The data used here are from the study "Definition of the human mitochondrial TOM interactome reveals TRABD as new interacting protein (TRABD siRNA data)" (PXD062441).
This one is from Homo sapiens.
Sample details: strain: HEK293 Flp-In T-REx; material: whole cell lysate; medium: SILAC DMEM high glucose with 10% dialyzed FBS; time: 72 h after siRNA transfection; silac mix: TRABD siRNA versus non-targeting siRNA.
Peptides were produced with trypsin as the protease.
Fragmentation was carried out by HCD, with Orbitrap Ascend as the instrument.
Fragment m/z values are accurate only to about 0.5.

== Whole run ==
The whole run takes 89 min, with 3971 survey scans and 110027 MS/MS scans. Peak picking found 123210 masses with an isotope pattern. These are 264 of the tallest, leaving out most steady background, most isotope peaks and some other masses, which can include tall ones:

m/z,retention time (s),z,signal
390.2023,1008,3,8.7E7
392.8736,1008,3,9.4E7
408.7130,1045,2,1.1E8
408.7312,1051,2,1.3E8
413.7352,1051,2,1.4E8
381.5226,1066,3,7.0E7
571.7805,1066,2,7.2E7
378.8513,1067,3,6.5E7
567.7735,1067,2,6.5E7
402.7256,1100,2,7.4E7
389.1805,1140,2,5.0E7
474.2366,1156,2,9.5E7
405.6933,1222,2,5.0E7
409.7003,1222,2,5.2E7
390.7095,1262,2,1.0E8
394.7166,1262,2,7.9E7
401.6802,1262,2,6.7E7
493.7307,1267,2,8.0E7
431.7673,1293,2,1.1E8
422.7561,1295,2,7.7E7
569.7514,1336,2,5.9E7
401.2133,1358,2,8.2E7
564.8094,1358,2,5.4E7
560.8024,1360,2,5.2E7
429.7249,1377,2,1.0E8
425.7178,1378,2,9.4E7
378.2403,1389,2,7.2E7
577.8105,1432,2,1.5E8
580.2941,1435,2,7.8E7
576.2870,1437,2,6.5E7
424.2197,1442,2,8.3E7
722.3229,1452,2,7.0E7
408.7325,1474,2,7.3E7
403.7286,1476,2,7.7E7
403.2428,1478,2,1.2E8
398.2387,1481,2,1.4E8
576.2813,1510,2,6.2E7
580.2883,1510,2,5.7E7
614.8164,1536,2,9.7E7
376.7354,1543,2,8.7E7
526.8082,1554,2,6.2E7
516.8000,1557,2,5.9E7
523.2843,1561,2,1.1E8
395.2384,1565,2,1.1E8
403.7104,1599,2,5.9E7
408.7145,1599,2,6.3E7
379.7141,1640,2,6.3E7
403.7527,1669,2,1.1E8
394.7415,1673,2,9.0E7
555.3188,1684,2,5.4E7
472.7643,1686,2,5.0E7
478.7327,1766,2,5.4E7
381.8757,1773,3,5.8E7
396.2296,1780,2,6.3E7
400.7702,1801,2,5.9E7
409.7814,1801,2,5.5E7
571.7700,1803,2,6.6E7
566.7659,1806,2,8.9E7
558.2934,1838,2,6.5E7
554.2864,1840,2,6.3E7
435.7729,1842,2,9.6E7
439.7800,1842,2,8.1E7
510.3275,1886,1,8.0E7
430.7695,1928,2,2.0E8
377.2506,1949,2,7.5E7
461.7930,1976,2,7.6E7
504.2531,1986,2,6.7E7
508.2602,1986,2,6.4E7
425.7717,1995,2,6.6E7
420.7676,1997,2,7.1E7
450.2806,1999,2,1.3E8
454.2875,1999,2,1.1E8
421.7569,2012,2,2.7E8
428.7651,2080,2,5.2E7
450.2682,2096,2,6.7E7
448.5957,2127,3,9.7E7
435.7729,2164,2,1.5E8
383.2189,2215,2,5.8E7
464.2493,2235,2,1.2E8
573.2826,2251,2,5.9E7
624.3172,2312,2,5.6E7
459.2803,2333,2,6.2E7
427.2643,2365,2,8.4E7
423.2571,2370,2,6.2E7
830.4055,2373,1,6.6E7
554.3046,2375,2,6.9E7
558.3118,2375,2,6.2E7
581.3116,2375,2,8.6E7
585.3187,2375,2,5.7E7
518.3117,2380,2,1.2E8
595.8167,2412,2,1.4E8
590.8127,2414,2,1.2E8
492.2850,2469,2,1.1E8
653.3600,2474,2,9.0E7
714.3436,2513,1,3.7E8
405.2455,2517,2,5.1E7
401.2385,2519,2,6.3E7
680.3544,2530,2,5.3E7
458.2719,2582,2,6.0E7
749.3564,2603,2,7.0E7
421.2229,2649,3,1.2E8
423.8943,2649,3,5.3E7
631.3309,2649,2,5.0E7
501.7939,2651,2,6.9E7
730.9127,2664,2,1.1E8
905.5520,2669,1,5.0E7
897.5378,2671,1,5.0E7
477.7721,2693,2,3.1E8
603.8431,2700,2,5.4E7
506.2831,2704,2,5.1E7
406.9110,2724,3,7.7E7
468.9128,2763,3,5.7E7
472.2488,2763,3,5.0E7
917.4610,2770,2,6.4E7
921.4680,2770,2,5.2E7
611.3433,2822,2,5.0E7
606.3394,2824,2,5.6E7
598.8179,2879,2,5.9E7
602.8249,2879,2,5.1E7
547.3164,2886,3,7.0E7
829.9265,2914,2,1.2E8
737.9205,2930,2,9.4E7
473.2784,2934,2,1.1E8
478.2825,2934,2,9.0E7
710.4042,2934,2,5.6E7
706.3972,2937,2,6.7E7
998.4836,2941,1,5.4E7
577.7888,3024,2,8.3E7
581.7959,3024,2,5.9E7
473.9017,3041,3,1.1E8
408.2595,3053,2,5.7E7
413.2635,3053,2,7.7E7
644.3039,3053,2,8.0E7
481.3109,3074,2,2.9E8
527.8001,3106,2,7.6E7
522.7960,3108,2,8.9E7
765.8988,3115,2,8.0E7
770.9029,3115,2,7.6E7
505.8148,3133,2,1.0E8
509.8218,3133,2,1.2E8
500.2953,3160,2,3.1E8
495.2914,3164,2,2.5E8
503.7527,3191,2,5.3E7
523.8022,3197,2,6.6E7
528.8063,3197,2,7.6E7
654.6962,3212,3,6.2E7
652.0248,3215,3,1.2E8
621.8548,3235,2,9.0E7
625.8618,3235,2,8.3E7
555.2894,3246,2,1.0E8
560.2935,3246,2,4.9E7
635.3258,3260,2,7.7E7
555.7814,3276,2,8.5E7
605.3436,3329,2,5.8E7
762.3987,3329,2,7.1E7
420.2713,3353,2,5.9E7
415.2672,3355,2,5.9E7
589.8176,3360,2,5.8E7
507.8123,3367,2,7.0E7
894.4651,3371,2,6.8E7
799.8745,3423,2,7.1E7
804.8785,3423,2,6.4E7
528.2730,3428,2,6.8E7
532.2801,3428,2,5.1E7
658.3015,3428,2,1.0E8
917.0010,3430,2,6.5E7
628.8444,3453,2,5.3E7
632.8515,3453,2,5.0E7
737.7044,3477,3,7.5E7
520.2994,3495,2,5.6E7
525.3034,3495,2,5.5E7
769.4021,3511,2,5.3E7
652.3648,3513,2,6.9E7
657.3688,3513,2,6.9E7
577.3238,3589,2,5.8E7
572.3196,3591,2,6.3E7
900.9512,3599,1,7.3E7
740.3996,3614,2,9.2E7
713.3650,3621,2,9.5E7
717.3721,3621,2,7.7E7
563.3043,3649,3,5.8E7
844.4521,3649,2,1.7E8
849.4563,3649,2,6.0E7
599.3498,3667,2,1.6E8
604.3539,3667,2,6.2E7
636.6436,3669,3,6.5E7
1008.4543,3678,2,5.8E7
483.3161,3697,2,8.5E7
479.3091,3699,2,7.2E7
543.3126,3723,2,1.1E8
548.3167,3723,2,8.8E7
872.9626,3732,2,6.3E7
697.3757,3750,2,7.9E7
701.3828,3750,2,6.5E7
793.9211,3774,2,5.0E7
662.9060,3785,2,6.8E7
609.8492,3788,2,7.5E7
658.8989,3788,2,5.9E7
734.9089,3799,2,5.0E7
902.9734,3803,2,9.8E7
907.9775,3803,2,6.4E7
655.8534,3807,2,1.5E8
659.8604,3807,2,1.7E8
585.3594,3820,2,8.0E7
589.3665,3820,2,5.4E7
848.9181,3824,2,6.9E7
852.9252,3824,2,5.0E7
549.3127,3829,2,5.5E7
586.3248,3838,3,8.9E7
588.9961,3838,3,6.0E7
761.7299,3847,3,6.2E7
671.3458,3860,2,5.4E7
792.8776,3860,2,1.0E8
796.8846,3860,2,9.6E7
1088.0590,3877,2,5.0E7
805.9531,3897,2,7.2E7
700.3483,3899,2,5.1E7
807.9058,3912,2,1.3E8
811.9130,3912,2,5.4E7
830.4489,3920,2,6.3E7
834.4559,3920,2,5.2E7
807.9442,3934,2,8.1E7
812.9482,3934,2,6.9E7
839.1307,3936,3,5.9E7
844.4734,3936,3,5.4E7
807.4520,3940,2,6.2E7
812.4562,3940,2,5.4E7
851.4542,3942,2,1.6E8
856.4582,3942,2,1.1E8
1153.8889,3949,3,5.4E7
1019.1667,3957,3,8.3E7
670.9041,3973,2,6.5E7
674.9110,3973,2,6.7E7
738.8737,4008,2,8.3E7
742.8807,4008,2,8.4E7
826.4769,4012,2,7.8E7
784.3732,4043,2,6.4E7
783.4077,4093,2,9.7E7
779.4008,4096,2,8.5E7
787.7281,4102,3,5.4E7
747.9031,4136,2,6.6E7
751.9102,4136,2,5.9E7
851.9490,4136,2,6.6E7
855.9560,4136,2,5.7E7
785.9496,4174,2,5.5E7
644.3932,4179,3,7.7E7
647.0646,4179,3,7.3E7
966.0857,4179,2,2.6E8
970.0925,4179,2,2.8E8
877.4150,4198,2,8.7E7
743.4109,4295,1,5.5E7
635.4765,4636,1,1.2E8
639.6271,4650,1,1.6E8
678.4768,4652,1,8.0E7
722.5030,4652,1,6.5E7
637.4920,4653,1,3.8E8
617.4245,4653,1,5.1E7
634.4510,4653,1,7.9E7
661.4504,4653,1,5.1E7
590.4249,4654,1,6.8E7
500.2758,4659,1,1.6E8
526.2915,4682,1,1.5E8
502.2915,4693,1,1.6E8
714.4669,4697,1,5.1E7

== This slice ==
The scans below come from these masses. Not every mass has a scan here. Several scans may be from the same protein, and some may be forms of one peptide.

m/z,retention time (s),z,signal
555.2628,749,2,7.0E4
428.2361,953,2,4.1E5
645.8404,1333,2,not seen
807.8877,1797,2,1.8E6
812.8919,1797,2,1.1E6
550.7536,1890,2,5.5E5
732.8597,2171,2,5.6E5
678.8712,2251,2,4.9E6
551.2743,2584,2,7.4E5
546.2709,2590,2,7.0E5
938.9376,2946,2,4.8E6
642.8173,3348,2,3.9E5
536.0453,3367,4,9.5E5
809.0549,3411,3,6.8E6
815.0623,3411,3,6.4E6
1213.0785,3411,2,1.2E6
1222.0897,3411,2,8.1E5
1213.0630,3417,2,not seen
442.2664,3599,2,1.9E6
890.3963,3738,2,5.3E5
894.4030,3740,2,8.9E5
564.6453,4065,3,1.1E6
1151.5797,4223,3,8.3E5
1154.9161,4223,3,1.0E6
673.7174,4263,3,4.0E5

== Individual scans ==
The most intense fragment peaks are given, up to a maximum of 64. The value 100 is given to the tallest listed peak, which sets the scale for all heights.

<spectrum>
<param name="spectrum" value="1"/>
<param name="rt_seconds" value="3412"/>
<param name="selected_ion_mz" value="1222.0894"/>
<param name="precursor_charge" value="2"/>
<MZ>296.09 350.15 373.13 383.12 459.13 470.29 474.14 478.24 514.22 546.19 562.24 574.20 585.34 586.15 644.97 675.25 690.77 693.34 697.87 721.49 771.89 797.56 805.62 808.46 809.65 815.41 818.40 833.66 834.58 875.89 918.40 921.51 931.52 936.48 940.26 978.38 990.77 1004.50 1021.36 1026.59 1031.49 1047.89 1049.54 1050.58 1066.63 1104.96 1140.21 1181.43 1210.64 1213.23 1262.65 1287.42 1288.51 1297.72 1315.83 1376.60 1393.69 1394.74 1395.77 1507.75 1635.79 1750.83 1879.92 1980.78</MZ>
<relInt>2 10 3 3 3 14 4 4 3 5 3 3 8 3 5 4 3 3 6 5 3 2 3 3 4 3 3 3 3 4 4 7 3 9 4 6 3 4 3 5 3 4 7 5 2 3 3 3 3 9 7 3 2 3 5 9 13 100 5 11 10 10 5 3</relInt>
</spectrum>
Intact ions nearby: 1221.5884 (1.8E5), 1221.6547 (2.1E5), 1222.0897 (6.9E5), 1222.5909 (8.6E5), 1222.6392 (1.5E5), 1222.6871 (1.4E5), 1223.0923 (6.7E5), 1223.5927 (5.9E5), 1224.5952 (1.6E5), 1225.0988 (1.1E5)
Labelled peaks:
350.15,b3
470.29,y4
546.19,b5-H2O
585.34,y5
586.15,y5 iso1
675.25,b6-H2O
693.34,b6
697.87,y12 2+
721.49,y6
808.46,b7
818.40,y14 2+
834.58,y7
875.89,y15 2+
918.40,b8-H2O
921.51,y8
936.48,b8
1031.49,b9-H2O
1049.54,b9
1050.58,y9
1104.96,y19 2+
1210.64,y10
1213.23,p-H2O 2+
1297.72,y11
1376.60,b12-NH3
1393.69,b12
1394.74,y12
1395.77,y12 iso1
1507.75,y13
1635.79,y14
1750.83,y15
1879.92,y16
Interpretation: YADLTEDQLPSC(cam)ESLK(+8)DTIAR(+10) (very high, 99%)

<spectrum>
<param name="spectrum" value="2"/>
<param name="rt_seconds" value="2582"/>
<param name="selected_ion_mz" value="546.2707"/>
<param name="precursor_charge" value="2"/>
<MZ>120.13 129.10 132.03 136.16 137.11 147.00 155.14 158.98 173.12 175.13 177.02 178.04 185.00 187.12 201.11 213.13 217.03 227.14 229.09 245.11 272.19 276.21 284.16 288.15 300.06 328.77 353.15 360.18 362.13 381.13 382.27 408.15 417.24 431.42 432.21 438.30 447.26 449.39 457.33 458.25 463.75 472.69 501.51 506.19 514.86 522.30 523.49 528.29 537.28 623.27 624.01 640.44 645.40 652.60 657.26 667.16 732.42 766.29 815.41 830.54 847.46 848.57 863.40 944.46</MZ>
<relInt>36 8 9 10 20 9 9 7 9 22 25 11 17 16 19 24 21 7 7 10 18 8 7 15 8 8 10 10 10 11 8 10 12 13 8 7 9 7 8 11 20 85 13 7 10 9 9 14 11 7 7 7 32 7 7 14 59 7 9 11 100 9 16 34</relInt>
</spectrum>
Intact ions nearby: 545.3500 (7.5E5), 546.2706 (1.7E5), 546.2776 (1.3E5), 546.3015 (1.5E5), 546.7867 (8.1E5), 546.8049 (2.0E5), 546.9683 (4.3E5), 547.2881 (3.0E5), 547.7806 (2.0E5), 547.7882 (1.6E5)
Labelled peaks:
175.13,y1
227.14,b2-H2O
245.11,b2
288.15,y2
360.18,b3
417.24,y3
447.26,b4
472.69,y8 2+
528.29,b5-H2O or y4-H2O
537.28,p-H2O 2+
645.40,y5
657.26,b6-H2O
732.42,y6
847.46,y7
848.57,y7 iso1
944.46,y8
Interpretation: FPDSVEELR (very high, 99%)

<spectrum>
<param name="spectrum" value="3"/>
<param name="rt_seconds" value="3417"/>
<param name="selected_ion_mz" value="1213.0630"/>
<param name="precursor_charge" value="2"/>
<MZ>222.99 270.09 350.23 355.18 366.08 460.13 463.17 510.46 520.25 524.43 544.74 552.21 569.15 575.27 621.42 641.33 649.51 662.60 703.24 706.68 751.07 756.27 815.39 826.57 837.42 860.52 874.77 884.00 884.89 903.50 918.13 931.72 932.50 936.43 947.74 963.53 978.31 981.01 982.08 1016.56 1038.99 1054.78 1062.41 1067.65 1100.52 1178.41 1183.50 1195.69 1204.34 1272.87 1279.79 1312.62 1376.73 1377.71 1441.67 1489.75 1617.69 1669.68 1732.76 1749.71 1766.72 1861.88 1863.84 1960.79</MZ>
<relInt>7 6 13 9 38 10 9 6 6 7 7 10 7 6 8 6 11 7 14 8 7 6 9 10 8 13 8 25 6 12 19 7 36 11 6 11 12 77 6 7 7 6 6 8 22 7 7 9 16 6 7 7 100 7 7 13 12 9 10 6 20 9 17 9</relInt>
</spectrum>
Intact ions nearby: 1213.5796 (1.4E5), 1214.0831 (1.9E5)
Labelled peaks:
222.99,a2
355.18,y3
366.08,b3
641.33,b6-H2O
756.27,b7
826.57,y14-H2O 2+
884.00,y15 2+
932.50,y16 2+
963.53,y8
981.01,y17 2+
1100.52,y9
1204.34,p-H2O 2+
1312.62,y11
1441.67,y12
1669.68,y14
1749.71,y15-NH3
1766.72,y15
1863.84,y16
1960.79,y17
Interpretation: SYDVPPPPMEPDHPFYSNISK(+8) (very high, 98%)

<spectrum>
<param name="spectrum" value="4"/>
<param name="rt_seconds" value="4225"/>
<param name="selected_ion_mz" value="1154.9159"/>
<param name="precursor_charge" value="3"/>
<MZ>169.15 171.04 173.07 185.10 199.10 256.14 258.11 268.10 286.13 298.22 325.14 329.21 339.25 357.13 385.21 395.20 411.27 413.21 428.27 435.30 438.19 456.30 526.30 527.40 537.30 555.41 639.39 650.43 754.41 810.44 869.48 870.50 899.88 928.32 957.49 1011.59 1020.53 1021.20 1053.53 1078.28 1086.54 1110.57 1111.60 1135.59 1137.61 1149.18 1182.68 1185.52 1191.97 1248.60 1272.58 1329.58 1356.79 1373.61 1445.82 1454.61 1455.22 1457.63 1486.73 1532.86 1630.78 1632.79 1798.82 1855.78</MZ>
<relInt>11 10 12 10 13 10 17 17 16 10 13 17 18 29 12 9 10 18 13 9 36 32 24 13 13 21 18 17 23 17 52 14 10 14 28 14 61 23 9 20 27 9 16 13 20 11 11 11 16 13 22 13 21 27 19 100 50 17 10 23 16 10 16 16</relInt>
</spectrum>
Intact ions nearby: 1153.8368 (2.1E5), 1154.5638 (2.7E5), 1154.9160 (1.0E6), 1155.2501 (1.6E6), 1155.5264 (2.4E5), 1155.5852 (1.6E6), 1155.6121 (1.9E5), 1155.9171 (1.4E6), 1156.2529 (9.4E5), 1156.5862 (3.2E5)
Labelled peaks:
185.10,y1
199.10,b2
258.11,a3
268.10,b3-H2O
286.13,b3
298.22,y2
428.27,a5
435.30,y3
438.19,b5-H2O
456.30,b5
537.30,b6-H2O
555.41,b6
650.43,y6
810.44,y7
899.88,y17 2+
928.32,y18 2+
957.49,y8
1011.59,y20-H2O 2+
1020.53,y20 2+
1078.28,y21 2+
1086.54,y9
1135.59,y22 2+
1149.18,p-H2O 3+
1185.52,y10
1191.97,y23 2+
1248.60,y24 2+
1272.58,y11
1356.79,y26 2+
1373.61,y12
1445.82,y28-H2O 2+
1454.61,y28 2+
1486.73,y13
1532.86,y30 2+
1630.78,y15
1632.79,y32 2+
1798.82,y17
1855.78,y18
Interpretation: VVSIGVPVSELLDDPSGPAGSLTSVEFC(cam)GGTHLR(+10) (very high, 99%)

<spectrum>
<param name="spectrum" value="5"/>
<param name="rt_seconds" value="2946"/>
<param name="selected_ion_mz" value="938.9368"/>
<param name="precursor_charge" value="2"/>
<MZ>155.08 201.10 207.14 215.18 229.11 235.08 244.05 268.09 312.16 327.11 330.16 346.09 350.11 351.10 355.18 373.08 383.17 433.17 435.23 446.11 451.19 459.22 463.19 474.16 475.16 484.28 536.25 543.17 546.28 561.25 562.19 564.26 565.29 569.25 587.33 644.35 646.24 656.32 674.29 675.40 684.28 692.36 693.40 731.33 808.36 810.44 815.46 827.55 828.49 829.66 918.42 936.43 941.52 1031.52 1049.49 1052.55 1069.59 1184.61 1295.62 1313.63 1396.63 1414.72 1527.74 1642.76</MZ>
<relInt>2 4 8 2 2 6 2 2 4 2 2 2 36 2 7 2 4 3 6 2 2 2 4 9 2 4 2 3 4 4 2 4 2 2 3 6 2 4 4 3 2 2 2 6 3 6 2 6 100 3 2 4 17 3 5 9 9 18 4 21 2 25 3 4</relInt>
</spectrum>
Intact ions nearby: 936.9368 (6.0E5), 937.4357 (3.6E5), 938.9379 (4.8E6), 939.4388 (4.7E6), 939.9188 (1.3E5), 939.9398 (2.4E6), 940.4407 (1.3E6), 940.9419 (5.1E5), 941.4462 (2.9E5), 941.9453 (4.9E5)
Against scan 1, this peptide measures about 566.31 Da lighter. Shared peaks include that scan's b3, b7, b8 and b9. Moved by the same mass: that scan's y6 to 155.08 (y1 here), y8 to 355.18 (y3 here), y9 to 484.28 (y4 here), y10 to 644.35 (y5 here), y11 to 731.33 (y6 here).
Labelled peaks:
155.08,y1
207.14,a2
235.08,b2
350.11,b3
351.10,b3 iso1
355.18,y3
435.23,a4
463.19,b4
484.28,y4
546.28,b5-H2O
564.26,b5
644.35,y5
731.33,y6
808.36,b7
810.44,y7-H2O
828.49,y7
829.66,y7 iso1
918.42,b8-H2O
936.43,b8
941.52,y8
1031.52,b9-H2O
1049.49,b9
1052.55,y9-NH3
1069.59,y9
1184.61,y10
1295.62,y11-H2O
1313.63,y11
1396.63,y12-H2O
1414.72,y12
1527.74,y13
1642.76,y14
Interpretation: YADLTEDQLPSC(cam)ESLK(+8) (very high, 99%)

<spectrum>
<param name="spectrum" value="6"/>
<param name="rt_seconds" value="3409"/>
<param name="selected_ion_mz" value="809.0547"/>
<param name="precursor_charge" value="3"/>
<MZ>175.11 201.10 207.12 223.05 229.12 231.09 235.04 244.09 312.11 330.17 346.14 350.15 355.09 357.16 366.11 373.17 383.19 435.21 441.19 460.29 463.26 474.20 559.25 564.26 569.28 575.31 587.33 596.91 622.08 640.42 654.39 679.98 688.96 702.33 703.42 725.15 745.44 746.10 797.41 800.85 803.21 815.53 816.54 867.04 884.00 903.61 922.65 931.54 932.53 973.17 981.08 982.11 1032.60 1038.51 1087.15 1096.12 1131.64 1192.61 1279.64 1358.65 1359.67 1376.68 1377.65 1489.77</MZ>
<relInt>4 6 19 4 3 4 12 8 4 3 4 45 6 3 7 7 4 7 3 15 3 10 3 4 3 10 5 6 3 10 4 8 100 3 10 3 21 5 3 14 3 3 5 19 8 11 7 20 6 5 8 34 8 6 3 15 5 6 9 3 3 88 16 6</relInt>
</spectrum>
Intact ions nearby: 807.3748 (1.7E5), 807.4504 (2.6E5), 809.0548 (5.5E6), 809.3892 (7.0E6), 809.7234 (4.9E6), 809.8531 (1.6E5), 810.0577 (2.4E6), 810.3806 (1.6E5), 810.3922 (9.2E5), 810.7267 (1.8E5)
Compared with scan 1, the neutral mass is about 18.02 Da lighter. The peaks in common include that scan's b3. Moved by the same mass: scan 1's y6 to 703.42, y7 to 816.54, y8 to 903.61, y9 to 1032.60, y10 to 1192.61.
Labelled peaks:
175.11,y1
207.12,a2
229.12,y2-NH3
235.04,b2
350.15,b3
435.21,a4
460.29,y4
463.26,b4
564.26,b5
575.31,y5
596.91,y10 2+
640.42,y11 2+
679.98,y12-H2O 2+
688.96,y12 2+
703.42,y6
745.44,y13 2+
800.85,y14-NH3 2+ or y14-H2O 2+
816.54,y7
867.04,y15 2+
903.61,y8
931.54,y16 2+
982.11,y17 2+
1032.60,y9
1038.51,y18 2+
1087.15,y19-H2O 2+
1096.12,y19 2+
1131.64,y20 2+
1192.61,y10
1279.64,y11
1358.65,y12-H2O
1359.67,y12-NH3
1376.68,y12
1377.65,y12 iso1
1489.77,y13
Interpretation: YADLTEDQLPSC(cam)ESLKDTIAR (very high, 99%)

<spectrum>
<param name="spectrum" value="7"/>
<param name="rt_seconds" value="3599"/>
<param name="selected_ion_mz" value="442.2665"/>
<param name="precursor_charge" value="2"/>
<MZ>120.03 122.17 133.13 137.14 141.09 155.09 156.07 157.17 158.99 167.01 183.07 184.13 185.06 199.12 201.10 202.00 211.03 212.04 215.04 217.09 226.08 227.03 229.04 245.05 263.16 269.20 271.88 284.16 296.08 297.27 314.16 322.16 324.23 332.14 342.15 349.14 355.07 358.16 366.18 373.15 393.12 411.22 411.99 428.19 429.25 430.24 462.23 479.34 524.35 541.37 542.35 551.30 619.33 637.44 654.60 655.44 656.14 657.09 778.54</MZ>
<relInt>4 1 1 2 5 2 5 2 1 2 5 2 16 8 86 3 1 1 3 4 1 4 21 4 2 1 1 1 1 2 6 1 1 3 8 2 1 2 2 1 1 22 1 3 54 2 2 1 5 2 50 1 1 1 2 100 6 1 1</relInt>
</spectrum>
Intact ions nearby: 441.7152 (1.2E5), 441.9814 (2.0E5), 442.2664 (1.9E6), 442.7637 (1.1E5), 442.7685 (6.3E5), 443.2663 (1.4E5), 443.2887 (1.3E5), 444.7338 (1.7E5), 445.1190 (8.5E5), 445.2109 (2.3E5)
Labelled peaks:
120.03,Imm-F
167.01,y1-H2O
185.06,y1
201.10,a2
229.04,b2
332.14,y2
342.15,b3
411.22,y3-H2O
429.25,y3
430.24,y3 iso1
542.35,y4
655.44,y5
Interpretation: DIILPFR(+10) (very high, 99%)

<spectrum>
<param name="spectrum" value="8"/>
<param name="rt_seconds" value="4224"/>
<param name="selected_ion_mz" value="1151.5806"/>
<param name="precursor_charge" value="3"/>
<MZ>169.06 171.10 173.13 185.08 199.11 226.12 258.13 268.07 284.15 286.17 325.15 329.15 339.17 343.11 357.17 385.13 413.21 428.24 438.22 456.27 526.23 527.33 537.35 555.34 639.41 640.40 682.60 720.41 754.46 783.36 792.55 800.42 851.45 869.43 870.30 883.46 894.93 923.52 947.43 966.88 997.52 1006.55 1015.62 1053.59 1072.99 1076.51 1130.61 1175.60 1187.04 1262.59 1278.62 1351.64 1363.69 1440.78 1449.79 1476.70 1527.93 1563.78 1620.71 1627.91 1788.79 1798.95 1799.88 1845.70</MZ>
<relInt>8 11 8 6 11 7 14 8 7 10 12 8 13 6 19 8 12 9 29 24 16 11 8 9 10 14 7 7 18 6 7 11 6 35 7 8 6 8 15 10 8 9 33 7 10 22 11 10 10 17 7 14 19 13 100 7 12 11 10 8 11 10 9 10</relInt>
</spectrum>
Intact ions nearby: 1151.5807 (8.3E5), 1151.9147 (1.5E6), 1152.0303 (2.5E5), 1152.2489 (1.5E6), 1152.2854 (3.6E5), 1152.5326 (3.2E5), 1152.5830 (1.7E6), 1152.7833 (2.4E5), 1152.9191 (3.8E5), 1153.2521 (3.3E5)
Against scan 4, the neutral mass is about 10.01 Da lighter. Shared peaks include scan 4's b2, b3, b5 and b6. Shifted by that mass: scan 4's y6 to 640.40, y7 to 800.42, y8 to 947.43, y9 to 1076.51, y10 to 1175.60.
Labelled peaks:
171.10,a2
199.11,b2
258.13,a3
268.07,b3-H2O
286.17,b3
428.24,a5
438.22,b5-H2O
456.27,b5
526.23,y4
537.35,b6-H2O
555.34,b6
640.40,y6
682.60,y12 2+
783.36,y7-NH3
800.42,y7
894.93,y17 2+
923.52,y18 2+
947.43,y8
966.88,y19 2+ or y28 3+
1006.55,y20-H2O 2+
1015.62,y20 2+
1072.99,y21 2+
1076.51,y9
1130.61,y22 2+ or b24-H2O 2+
1175.60,y10
1187.04,y23 2+
1262.59,y11
1351.64,y26 2+
1363.69,y12
1440.78,y28-H2O 2+
1449.79,y28 2+
1476.70,y13
1527.93,y30 2+
1563.78,y14
1620.71,y15
1627.91,y32 2+
1788.79,y17
Interpretation: VVSIGVPVSELLDDPSGPAGSLTSVEFC(cam)GGTHLR (very high, 99%)

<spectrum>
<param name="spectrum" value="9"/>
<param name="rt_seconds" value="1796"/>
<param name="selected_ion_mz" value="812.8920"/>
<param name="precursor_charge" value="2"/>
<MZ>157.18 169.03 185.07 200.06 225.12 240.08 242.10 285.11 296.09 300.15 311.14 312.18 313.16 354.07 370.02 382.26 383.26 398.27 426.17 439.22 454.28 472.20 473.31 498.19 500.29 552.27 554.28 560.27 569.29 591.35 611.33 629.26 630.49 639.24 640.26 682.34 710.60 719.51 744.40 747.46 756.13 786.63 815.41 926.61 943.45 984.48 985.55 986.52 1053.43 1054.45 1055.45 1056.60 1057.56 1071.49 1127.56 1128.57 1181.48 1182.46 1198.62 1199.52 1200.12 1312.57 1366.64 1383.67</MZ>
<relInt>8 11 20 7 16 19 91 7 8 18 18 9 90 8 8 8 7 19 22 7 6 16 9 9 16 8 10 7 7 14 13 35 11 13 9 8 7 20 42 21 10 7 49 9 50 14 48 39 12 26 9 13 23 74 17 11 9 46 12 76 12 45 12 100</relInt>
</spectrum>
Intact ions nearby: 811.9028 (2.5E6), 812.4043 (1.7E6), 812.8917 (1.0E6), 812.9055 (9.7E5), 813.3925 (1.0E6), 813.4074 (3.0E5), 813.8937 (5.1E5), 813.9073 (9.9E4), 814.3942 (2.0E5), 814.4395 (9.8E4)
Labelled peaks:
185.07,y1
225.12,b2-NH3
242.10,b2
285.11,a3
296.09,b3-NH3
300.15,y2
313.16,b3
398.27,a4
426.17,b4
472.20,y8 2+
500.29,y4
554.28,b5
591.35,y10-H2O 2+
611.33,y5-H2O
629.26,y5
682.34,b6
744.40,y6
747.46,y13-H2O 2+
815.41,y7
943.45,y8
1053.43,y9-H2O
1054.45,y9-NH3
1055.45,y9-NH3 iso1
1071.49,y9
1181.48,y10-H2O
1182.46,y10-NH3
1199.52,y10
1312.57,y11
1366.64,y12-NH3
1383.67,y12
Interpretation: IQALQQQADEAEDR(+10) (very high, 99%)

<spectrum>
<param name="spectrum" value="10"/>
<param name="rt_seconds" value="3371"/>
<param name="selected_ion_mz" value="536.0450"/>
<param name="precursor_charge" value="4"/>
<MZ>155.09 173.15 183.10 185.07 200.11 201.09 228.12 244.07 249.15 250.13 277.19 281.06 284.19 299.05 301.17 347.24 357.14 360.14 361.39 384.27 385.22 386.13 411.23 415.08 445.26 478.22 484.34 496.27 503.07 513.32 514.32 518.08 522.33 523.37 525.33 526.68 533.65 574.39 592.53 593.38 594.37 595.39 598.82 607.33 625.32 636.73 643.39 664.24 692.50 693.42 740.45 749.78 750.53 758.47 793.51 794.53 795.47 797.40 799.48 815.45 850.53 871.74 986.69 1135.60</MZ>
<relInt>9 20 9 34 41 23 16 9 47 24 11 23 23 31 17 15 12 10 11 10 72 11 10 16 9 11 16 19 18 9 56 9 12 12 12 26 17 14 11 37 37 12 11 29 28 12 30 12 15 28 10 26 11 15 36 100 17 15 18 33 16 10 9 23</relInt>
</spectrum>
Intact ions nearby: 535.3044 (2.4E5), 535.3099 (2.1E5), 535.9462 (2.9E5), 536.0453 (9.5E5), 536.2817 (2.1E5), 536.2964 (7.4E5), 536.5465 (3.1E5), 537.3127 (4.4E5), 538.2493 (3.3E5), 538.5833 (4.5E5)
Labelled peaks:
185.07,y1
200.11,a2
228.12,b2
284.19,y2
347.24,b3-NH3
385.22,y3
386.13,y3 iso1
496.27,y4-H2O
514.32,y4
574.39,b5
593.38,y15 3+ or y10-H2O 2+
607.33,b10 2+
625.32,y5-H2O
643.39,y5
664.24,b11 2+
692.50,b6-H2O or b12 2+
758.47,y6
797.40,y7-H2O
815.45,y7
Interpretation: NLK(+8)PIK(+8)PMQFLGDEETVR(+10) (very high, 99%)

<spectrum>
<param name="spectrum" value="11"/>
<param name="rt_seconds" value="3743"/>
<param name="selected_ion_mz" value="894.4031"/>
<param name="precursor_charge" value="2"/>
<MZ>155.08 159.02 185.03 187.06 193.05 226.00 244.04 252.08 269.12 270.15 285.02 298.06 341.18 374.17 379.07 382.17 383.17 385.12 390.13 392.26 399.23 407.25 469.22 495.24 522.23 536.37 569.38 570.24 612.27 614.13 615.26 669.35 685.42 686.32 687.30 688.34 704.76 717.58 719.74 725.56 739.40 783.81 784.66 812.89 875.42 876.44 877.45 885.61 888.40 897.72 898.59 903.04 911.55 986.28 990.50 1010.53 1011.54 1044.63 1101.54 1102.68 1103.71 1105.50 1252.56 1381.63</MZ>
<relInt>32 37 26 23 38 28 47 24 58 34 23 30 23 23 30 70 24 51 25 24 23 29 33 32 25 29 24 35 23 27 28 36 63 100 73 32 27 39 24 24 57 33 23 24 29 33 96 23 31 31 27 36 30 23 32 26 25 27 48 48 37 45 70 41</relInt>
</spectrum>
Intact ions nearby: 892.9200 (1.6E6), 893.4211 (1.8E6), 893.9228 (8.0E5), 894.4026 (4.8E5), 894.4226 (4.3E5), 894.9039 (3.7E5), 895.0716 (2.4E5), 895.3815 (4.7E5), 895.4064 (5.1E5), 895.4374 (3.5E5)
Labelled peaks:
155.08,y1
159.02,a2
187.06,b2
226.00,b3-H2O
244.04,b3
379.07,a4
382.17,y3
383.17,y3 iso1
390.13,b4-NH3
407.25,b4
469.22,y4
570.24,y5
877.45,y7
885.61,p-H2O 2+
990.50,y8
1105.50,y9
1252.56,y10
1381.63,y11
Interpretation: DAGYEFDIC(cam)FTSVQK(+8) (very high, 99%)

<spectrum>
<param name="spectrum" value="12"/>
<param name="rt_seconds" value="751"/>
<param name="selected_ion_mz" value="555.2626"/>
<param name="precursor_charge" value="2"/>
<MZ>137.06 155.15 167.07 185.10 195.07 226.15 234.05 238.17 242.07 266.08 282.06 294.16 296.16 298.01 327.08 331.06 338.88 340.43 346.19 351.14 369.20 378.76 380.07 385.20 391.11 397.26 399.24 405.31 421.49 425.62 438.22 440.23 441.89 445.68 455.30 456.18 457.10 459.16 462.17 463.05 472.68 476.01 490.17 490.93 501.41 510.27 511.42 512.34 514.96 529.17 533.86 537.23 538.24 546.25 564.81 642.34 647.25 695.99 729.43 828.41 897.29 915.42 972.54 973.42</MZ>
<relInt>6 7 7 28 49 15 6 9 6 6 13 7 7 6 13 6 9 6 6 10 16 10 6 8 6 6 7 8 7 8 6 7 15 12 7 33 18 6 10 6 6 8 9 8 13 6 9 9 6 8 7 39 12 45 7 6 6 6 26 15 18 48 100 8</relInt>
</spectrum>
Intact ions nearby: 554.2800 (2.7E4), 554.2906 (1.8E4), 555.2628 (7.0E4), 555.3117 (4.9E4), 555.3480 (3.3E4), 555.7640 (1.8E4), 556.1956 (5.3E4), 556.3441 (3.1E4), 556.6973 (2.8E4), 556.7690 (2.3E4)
Labelled peaks:
185.10,y1
195.07,b2
238.17,y2-H2O
282.06,b3
327.08,y3
438.22,y4-H2O
440.23,a5
456.18,y4
546.25,p-H2O 2+
642.34,y6
729.43,y7
828.41,y8
915.42,y9
972.54,y10
973.42,y10 iso1
Interpretation: HGSVSADEAAR(+10) (very high, 99%)

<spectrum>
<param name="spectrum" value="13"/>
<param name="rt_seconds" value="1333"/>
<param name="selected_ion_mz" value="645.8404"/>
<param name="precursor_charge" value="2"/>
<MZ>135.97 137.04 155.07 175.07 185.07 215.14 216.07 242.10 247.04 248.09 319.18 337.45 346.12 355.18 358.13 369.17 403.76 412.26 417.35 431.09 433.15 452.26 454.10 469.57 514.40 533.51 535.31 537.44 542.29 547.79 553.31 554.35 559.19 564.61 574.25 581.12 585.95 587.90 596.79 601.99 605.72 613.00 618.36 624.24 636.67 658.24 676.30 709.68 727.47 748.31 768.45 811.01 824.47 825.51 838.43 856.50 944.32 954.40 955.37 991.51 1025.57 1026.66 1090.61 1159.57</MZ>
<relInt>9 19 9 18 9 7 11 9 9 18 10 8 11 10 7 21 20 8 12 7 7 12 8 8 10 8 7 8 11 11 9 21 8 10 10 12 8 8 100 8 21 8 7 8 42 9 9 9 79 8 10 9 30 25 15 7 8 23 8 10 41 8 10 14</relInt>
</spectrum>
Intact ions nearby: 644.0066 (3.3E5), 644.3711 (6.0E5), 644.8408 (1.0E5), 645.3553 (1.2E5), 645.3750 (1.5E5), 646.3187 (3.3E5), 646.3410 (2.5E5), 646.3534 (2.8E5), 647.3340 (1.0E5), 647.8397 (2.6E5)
Labelled peaks:
185.07,y1
248.09,b2-H2O
319.18,b3-H2O
337.45,b3
412.26,y3
554.35,y5
636.67,p-H2O 2+
768.45,y7
954.40,y9
955.37,y9 iso1
1025.57,y10
1026.66,y10 iso1
Interpretation: EK(+8)AEGDVAALNR(+10) (very high, 98%)

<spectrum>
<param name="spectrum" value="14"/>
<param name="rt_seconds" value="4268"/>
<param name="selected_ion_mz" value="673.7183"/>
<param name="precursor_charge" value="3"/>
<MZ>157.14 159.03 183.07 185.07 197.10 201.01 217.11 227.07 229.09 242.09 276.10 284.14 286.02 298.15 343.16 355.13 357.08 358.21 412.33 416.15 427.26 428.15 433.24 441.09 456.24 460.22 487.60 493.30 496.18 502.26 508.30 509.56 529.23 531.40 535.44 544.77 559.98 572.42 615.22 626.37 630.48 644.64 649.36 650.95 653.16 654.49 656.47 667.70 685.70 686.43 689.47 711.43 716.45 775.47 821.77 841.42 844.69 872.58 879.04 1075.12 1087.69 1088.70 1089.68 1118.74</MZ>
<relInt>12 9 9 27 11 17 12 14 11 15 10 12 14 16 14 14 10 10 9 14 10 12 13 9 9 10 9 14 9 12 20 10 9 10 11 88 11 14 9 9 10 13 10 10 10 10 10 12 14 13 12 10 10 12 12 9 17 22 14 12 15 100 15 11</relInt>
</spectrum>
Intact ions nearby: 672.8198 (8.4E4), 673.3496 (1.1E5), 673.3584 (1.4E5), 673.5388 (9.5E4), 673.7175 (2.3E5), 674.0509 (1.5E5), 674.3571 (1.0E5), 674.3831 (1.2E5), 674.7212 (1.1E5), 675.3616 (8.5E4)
Labelled peaks:
185.07,y1
276.10,b2
298.15,y2
508.30,y4
544.77,y9 2+
650.95,y11 2+
667.70,p-H2O 3+
686.43,y12 2+
844.69,y7
872.58,y16 2+
1088.70,y9
1089.68,y9 iso1
Interpretation: DC(cam)TSALALVPFSIK(+8)PLLR(+10) (very high, 99%)

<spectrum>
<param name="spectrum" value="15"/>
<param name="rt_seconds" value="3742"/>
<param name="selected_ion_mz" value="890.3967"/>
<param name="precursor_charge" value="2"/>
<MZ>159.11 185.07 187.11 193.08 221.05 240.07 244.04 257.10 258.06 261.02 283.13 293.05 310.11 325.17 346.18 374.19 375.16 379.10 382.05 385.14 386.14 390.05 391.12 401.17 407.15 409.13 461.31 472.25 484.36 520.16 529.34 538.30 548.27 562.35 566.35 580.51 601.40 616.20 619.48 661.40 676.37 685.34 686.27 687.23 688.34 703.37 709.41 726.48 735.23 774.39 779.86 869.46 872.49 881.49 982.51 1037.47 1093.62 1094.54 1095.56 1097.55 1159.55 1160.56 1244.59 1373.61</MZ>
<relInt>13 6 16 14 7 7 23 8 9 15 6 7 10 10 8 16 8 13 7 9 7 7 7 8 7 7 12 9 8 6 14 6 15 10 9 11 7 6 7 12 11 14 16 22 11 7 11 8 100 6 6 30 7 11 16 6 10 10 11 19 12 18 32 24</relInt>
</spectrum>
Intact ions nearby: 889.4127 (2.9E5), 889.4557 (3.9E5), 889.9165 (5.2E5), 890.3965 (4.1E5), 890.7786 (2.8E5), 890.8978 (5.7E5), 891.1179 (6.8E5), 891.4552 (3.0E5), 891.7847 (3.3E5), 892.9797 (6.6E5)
Against scan 11, this peptide measures about 8.01 Da lighter. Recurring here: scan 11's b2, b3 and b4. Shifted by that mass: that scan's y3 to 374.19, y4 to 461.31, y5 to 562.35, y7 to 869.46, y8 to 982.51.
Labelled peaks:
159.11,a2
187.11,b2
244.04,b3
257.10,y2-H2O
258.06,y2-NH3
374.19,y3
379.10,a4
407.15,b4
461.31,y4
562.35,y5
687.23,y11 2+
709.41,y6
869.46,y7
881.49,p-H2O 2+
982.51,y8
1097.55,y9
1244.59,y10
1373.61,y11
Interpretation: DAGYEFDIC(cam)FTSVQK (very high, 99%)

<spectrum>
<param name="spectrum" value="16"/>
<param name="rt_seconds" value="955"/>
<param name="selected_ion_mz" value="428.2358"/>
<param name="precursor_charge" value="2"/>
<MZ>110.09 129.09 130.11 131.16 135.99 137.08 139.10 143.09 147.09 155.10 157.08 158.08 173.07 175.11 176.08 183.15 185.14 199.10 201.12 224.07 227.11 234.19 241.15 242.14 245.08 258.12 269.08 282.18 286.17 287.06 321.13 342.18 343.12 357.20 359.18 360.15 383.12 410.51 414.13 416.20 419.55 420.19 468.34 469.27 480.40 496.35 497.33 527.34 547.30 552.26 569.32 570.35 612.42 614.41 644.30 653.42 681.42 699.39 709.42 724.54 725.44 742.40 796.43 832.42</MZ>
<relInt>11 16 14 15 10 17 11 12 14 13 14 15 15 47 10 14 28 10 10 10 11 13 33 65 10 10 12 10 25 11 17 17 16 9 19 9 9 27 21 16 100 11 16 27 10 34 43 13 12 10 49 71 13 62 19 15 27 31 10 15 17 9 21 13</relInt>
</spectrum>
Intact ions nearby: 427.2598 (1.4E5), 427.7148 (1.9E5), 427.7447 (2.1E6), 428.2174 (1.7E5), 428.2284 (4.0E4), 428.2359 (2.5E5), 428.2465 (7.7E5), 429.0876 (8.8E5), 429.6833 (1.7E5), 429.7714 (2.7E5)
Labelled peaks:
137.08,y1-H2O
155.10,y1
224.07,b2-H2O or y2-H2O
242.14,y2 or b2
357.20,y3
414.13,y4
419.55,p-H2O 2+
527.34,y5
614.41,y6
742.40,y7
Interpretation: IQSLGDSK(+8) (very high, 99%)

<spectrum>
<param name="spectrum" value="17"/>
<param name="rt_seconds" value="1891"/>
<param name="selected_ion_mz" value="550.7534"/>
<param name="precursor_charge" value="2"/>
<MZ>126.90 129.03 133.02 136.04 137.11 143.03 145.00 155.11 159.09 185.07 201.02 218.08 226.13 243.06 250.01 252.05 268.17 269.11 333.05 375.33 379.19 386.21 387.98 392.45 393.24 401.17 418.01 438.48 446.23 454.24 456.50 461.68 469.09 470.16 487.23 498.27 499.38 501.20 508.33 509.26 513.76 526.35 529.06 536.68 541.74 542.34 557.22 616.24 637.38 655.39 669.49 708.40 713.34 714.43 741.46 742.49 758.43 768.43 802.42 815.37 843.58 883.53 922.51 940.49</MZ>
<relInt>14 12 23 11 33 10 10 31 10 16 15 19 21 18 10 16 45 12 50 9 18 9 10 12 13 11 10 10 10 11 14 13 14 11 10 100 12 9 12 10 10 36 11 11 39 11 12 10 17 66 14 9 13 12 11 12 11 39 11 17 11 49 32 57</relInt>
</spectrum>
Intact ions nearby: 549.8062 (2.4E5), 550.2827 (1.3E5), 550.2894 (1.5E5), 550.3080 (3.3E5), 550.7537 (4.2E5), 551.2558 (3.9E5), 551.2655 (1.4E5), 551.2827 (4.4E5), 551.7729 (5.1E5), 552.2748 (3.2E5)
Labelled peaks:
133.02,a1
137.11,y1-H2O
155.11,y1
218.08,b2
268.17,y2
333.05,b3
446.23,b4
508.33,y4-H2O
526.35,y4
541.74,p-H2O 2+
557.22,b5-H2O
637.38,y5-H2O
655.39,y5
768.43,y6
815.37,b7-H2O
883.53,y7
940.49,y8
Interpretation: C(cam)GDLEEELK(+8) (very high, 99%)

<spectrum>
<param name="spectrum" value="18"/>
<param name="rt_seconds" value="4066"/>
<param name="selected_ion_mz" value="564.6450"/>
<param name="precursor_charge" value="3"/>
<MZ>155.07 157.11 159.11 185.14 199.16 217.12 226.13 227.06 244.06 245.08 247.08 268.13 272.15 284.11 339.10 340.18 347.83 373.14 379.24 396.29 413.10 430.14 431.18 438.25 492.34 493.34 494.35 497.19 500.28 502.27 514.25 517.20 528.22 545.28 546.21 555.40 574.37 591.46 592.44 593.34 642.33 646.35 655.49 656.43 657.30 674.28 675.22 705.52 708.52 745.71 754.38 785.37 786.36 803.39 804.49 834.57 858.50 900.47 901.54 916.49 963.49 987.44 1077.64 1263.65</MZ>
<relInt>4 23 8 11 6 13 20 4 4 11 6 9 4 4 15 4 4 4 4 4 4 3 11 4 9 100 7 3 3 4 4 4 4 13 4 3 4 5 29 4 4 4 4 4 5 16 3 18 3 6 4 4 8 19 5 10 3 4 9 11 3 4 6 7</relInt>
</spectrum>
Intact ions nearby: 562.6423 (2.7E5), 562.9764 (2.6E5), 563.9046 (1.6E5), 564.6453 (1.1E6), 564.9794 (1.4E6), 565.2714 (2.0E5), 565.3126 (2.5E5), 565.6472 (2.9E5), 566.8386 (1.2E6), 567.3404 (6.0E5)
Labelled peaks:
155.07,y1
157.11,a2
159.11,Imm-W
185.14,b2
268.13,y2
379.24,y3-NH3
396.29,y3
493.34,y4
574.37,y5-H2O
591.46,b10-H2O 2+
592.44,y5
593.34,y5 iso1
705.52,y6
754.38,y12 2+
834.57,y7
858.50,b7
963.49,y8
987.44,b8
1077.64,y9
1263.65,y10
Interpretation: ALPFWNEEIVPQIK(+8) (very high, 99%)

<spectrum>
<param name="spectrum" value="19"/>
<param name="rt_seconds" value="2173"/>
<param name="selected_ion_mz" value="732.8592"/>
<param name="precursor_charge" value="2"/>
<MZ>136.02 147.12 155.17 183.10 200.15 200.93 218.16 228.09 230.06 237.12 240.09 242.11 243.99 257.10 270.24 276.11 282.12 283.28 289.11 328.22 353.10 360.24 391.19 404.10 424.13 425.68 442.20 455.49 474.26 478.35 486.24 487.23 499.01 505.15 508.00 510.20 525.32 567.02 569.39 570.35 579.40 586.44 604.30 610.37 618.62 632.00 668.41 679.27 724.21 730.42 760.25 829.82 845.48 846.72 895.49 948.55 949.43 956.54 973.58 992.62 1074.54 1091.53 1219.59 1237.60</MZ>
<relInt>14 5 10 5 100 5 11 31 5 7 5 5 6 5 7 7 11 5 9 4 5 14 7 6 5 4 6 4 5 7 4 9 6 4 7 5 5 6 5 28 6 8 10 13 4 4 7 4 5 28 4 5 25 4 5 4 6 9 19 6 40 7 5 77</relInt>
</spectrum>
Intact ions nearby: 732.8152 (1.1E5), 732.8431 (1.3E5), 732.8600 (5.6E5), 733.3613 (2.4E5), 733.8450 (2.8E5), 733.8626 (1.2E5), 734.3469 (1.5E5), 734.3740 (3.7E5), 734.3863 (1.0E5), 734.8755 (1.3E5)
Labelled peaks:
136.02,Imm-Y
147.12,y1
200.15,a2
218.16,y2
228.09,b2
289.11,y3
360.24,y4
391.19,b3
474.26,b4-H2O
487.23,y9 2+
570.35,y6
610.37,y11-H2O 2+
730.42,y7
845.48,y8
895.49,b7
956.54,y9-NH3
973.58,y9
1074.54,y10
1237.60,y11
Interpretation: (cam)-AVYTQDC(cam)PLAAAK (high, 85%)

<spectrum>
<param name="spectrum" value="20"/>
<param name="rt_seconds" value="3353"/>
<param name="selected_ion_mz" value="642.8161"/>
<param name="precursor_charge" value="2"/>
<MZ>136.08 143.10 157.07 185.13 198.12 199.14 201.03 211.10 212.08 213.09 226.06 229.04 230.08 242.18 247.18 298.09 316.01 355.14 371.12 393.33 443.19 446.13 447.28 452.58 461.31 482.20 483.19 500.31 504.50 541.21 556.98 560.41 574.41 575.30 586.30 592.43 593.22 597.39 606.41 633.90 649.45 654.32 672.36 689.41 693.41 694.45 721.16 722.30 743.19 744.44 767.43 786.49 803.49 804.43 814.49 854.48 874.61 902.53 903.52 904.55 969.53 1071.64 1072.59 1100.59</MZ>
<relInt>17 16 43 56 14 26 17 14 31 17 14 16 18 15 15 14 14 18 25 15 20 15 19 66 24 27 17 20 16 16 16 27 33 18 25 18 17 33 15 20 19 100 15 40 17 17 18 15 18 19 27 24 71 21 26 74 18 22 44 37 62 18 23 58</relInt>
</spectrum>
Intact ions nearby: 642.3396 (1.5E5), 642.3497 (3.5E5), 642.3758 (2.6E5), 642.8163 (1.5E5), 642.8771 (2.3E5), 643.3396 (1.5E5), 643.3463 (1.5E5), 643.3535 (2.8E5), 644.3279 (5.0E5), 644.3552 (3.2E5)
Labelled peaks:
157.07,a2
185.13,y1 or b2
298.09,b3-H2O
371.12,y2
500.31,y3
597.39,y4
633.90,p-H2O 2+
654.32,y5
767.43,y6 or b8-H2O
854.48,y7
969.53,y8
1072.59,a10
1100.59,y9
Interpretation: ALMDSLGPEWR(+10) (very high, 99%)

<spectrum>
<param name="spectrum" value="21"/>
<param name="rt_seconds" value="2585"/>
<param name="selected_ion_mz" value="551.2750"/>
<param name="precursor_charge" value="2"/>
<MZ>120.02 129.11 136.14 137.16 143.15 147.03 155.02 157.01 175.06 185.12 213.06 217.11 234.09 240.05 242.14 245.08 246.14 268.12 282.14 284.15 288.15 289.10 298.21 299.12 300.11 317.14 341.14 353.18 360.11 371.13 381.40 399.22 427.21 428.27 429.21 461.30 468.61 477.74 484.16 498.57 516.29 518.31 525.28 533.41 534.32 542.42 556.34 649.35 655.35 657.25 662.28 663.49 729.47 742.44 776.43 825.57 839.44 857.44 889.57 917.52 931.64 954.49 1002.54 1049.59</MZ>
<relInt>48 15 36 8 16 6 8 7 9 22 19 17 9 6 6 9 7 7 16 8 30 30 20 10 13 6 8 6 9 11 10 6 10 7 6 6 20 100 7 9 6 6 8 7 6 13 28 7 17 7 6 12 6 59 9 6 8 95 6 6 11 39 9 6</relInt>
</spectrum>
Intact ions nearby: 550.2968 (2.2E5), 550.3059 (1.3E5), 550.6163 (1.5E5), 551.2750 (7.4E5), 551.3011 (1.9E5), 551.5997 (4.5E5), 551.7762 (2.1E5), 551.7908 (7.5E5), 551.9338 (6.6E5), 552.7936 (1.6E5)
Relative to scan 2, the neutral mass is about 10.01 Da heavier. Recurring here: scan 2's b2 and b3. Moved by the same mass: that scan's y1 to 185.12, y2 to 298.21, y3 to 427.21, y5 to 655.35, y6 to 742.44.
Labelled peaks:
185.12,y1
217.11,a2
245.08,b2
298.21,y2
360.11,b3
427.21,y3
477.74,y8 2+
518.31,a5
542.42,p-H2O 2+
556.34,y4
655.35,y5
657.25,b6-H2O
742.44,y6
839.44,y7-H2O
857.44,y7
917.52,b8
954.49,y8
Interpretation: FPDSVEELR(+10) (very high, 99%)

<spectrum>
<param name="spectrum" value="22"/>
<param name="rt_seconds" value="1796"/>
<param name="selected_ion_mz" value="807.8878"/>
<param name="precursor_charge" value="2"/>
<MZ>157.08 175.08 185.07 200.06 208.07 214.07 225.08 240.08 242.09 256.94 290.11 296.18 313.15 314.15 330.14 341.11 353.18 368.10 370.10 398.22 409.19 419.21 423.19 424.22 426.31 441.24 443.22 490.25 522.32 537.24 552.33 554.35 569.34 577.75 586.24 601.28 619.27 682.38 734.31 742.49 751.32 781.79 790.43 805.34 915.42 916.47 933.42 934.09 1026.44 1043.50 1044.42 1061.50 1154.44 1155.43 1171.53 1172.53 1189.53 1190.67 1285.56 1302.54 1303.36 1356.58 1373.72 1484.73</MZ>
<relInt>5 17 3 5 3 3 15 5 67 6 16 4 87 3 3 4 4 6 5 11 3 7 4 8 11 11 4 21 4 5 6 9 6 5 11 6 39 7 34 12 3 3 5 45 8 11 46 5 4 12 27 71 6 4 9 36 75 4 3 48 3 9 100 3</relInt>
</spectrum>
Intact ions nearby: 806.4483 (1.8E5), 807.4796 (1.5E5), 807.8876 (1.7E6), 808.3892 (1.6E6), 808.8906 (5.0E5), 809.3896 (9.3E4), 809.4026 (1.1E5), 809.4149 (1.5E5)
Compared with scan 9, the neutral mass is about 10.01 Da lighter. Recurring here: that scan's b2, b3, b4, b5 and b6. Moved by the same mass: that scan's y1 to 175.08, y2 to 290.11, y4 to 490.25, y5 to 619.27, y6 to 734.31.
Labelled peaks:
157.08,y1-H2O
175.08,y1
214.07,a2
225.08,b2-NH3
242.09,b2
290.11,y2
296.18,b3-NH3
313.15,b3
398.22,a4
409.19,b4-NH3
419.21,y3
426.31,b4
490.25,y4
522.32,y9-H2O 2+
537.24,b5-NH3
554.35,b5
586.24,y10-H2O 2+
601.28,y5-H2O
619.27,y5
682.38,b6
734.31,y6
742.49,y13-H2O 2+
751.32,y13 2+
805.34,y7
915.42,y8-H2O
916.47,y8-NH3
933.42,y8
1043.50,y9-H2O
1044.42,y9-NH3
1061.50,y9
1171.53,y10-H2O
1172.53,y10-NH3
1189.53,y10
1190.67,y10 iso1
1285.56,y11-NH3
1302.54,y11
1303.36,y11 iso1
1356.58,y12-NH3
1373.72,y12
1484.73,y13-NH3
Interpretation: IQALQQQADEAEDR (very high, 99%)

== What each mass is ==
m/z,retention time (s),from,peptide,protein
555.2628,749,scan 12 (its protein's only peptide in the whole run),HGSVSADEAAR(+10),CLN6 (rests on one peptide)
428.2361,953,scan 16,IQSLGDSK(+8),AARS1
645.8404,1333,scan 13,EK(+8)AEGDVAALNR(+10),TPM4
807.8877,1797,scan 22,IQALQQQADEAEDR,TPM4
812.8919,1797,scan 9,IQALQQQADEAEDR(+10),TPM4
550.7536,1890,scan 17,C(cam)GDLEEELK(+8),TPM4 (or a close relative)
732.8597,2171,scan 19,(cam)-AVYTQDC(cam)PLAAAK,AARS1
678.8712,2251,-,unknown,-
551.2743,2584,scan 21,FPDSVEELR(+10),TOMM34
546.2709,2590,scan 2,FPDSVEELR,TOMM34
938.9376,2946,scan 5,YADLTEDQLPSC(cam)ESLK(+8),PGAM1
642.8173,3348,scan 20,ALMDSLGPEWR(+10),TOMM34
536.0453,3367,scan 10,NLK(+8)PIK(+8)PMQFLGDEETVR(+10),PGAM1
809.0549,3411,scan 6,YADLTEDQLPSC(cam)ESLKDTIAR,PGAM1
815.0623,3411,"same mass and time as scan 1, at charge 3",YADLTEDQLPSC(cam)ESLK(+8)DTIAR(+10),PGAM1
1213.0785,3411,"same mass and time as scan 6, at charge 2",YADLTEDQLPSC(cam)ESLKDTIAR,PGAM1
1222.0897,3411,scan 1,YADLTEDQLPSC(cam)ESLK(+8)DTIAR(+10),PGAM1
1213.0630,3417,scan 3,SYDVPPPPMEPDHPFYSNISK(+8),PGAM1 (or a close relative)
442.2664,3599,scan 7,DIILPFR(+10),AP2M1
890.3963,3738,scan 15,DAGYEFDIC(cam)FTSVQK,PGAM1
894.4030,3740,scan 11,DAGYEFDIC(cam)FTSVQK(+8),PGAM1
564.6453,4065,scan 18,ALPFWNEEIVPQIK(+8),PGAM1 (or a close relative)
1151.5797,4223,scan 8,VVSIGVPVSELLDDPSGPAGSLTSVEFC(cam)GGTHLR,AARS1
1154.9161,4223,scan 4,VVSIGVPVSELLDDPSGPAGSLTSVEFC(cam)GGTHLR(+10),AARS1
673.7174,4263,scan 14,DC(cam)TSALALVPFSIK(+8)PLLR(+10),TOMM34

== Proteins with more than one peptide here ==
- Scans 1, 3, 5, 6, 10, 11, 15 and 18: 6 peptides of Phosphoglycerate mutase 1 (PGAM1, P18669). These scans cover residues 47-61, 118-138, 142-176 and 223-240 of its 254 residues. 2 of the peptides could also come from a close relative.
- Scans 2, 14, 20 and 21: 3 peptides of Mitochondrial import receptor subunit TOM34 (TOMM34, Q15785). These scans cover residues 5-13, 73-90 and 131-141 of its 309 residues.
- Scans 4, 8, 16 and 19: 3 peptides of Alanine--tRNA ligase, cytoplasmic (AARS1, P49588). These scans cover residues 397-404, 665-677 and 696-729 of its 968 residues.
- Scans 9, 13, 17 and 22: 3 peptides of Tropomyosin alpha-4 chain (TPM4, P67936). These scans cover residues 14-27, 43-54 and 154-162 of its 248 residues. 1 of the peptides could also come from a close relative.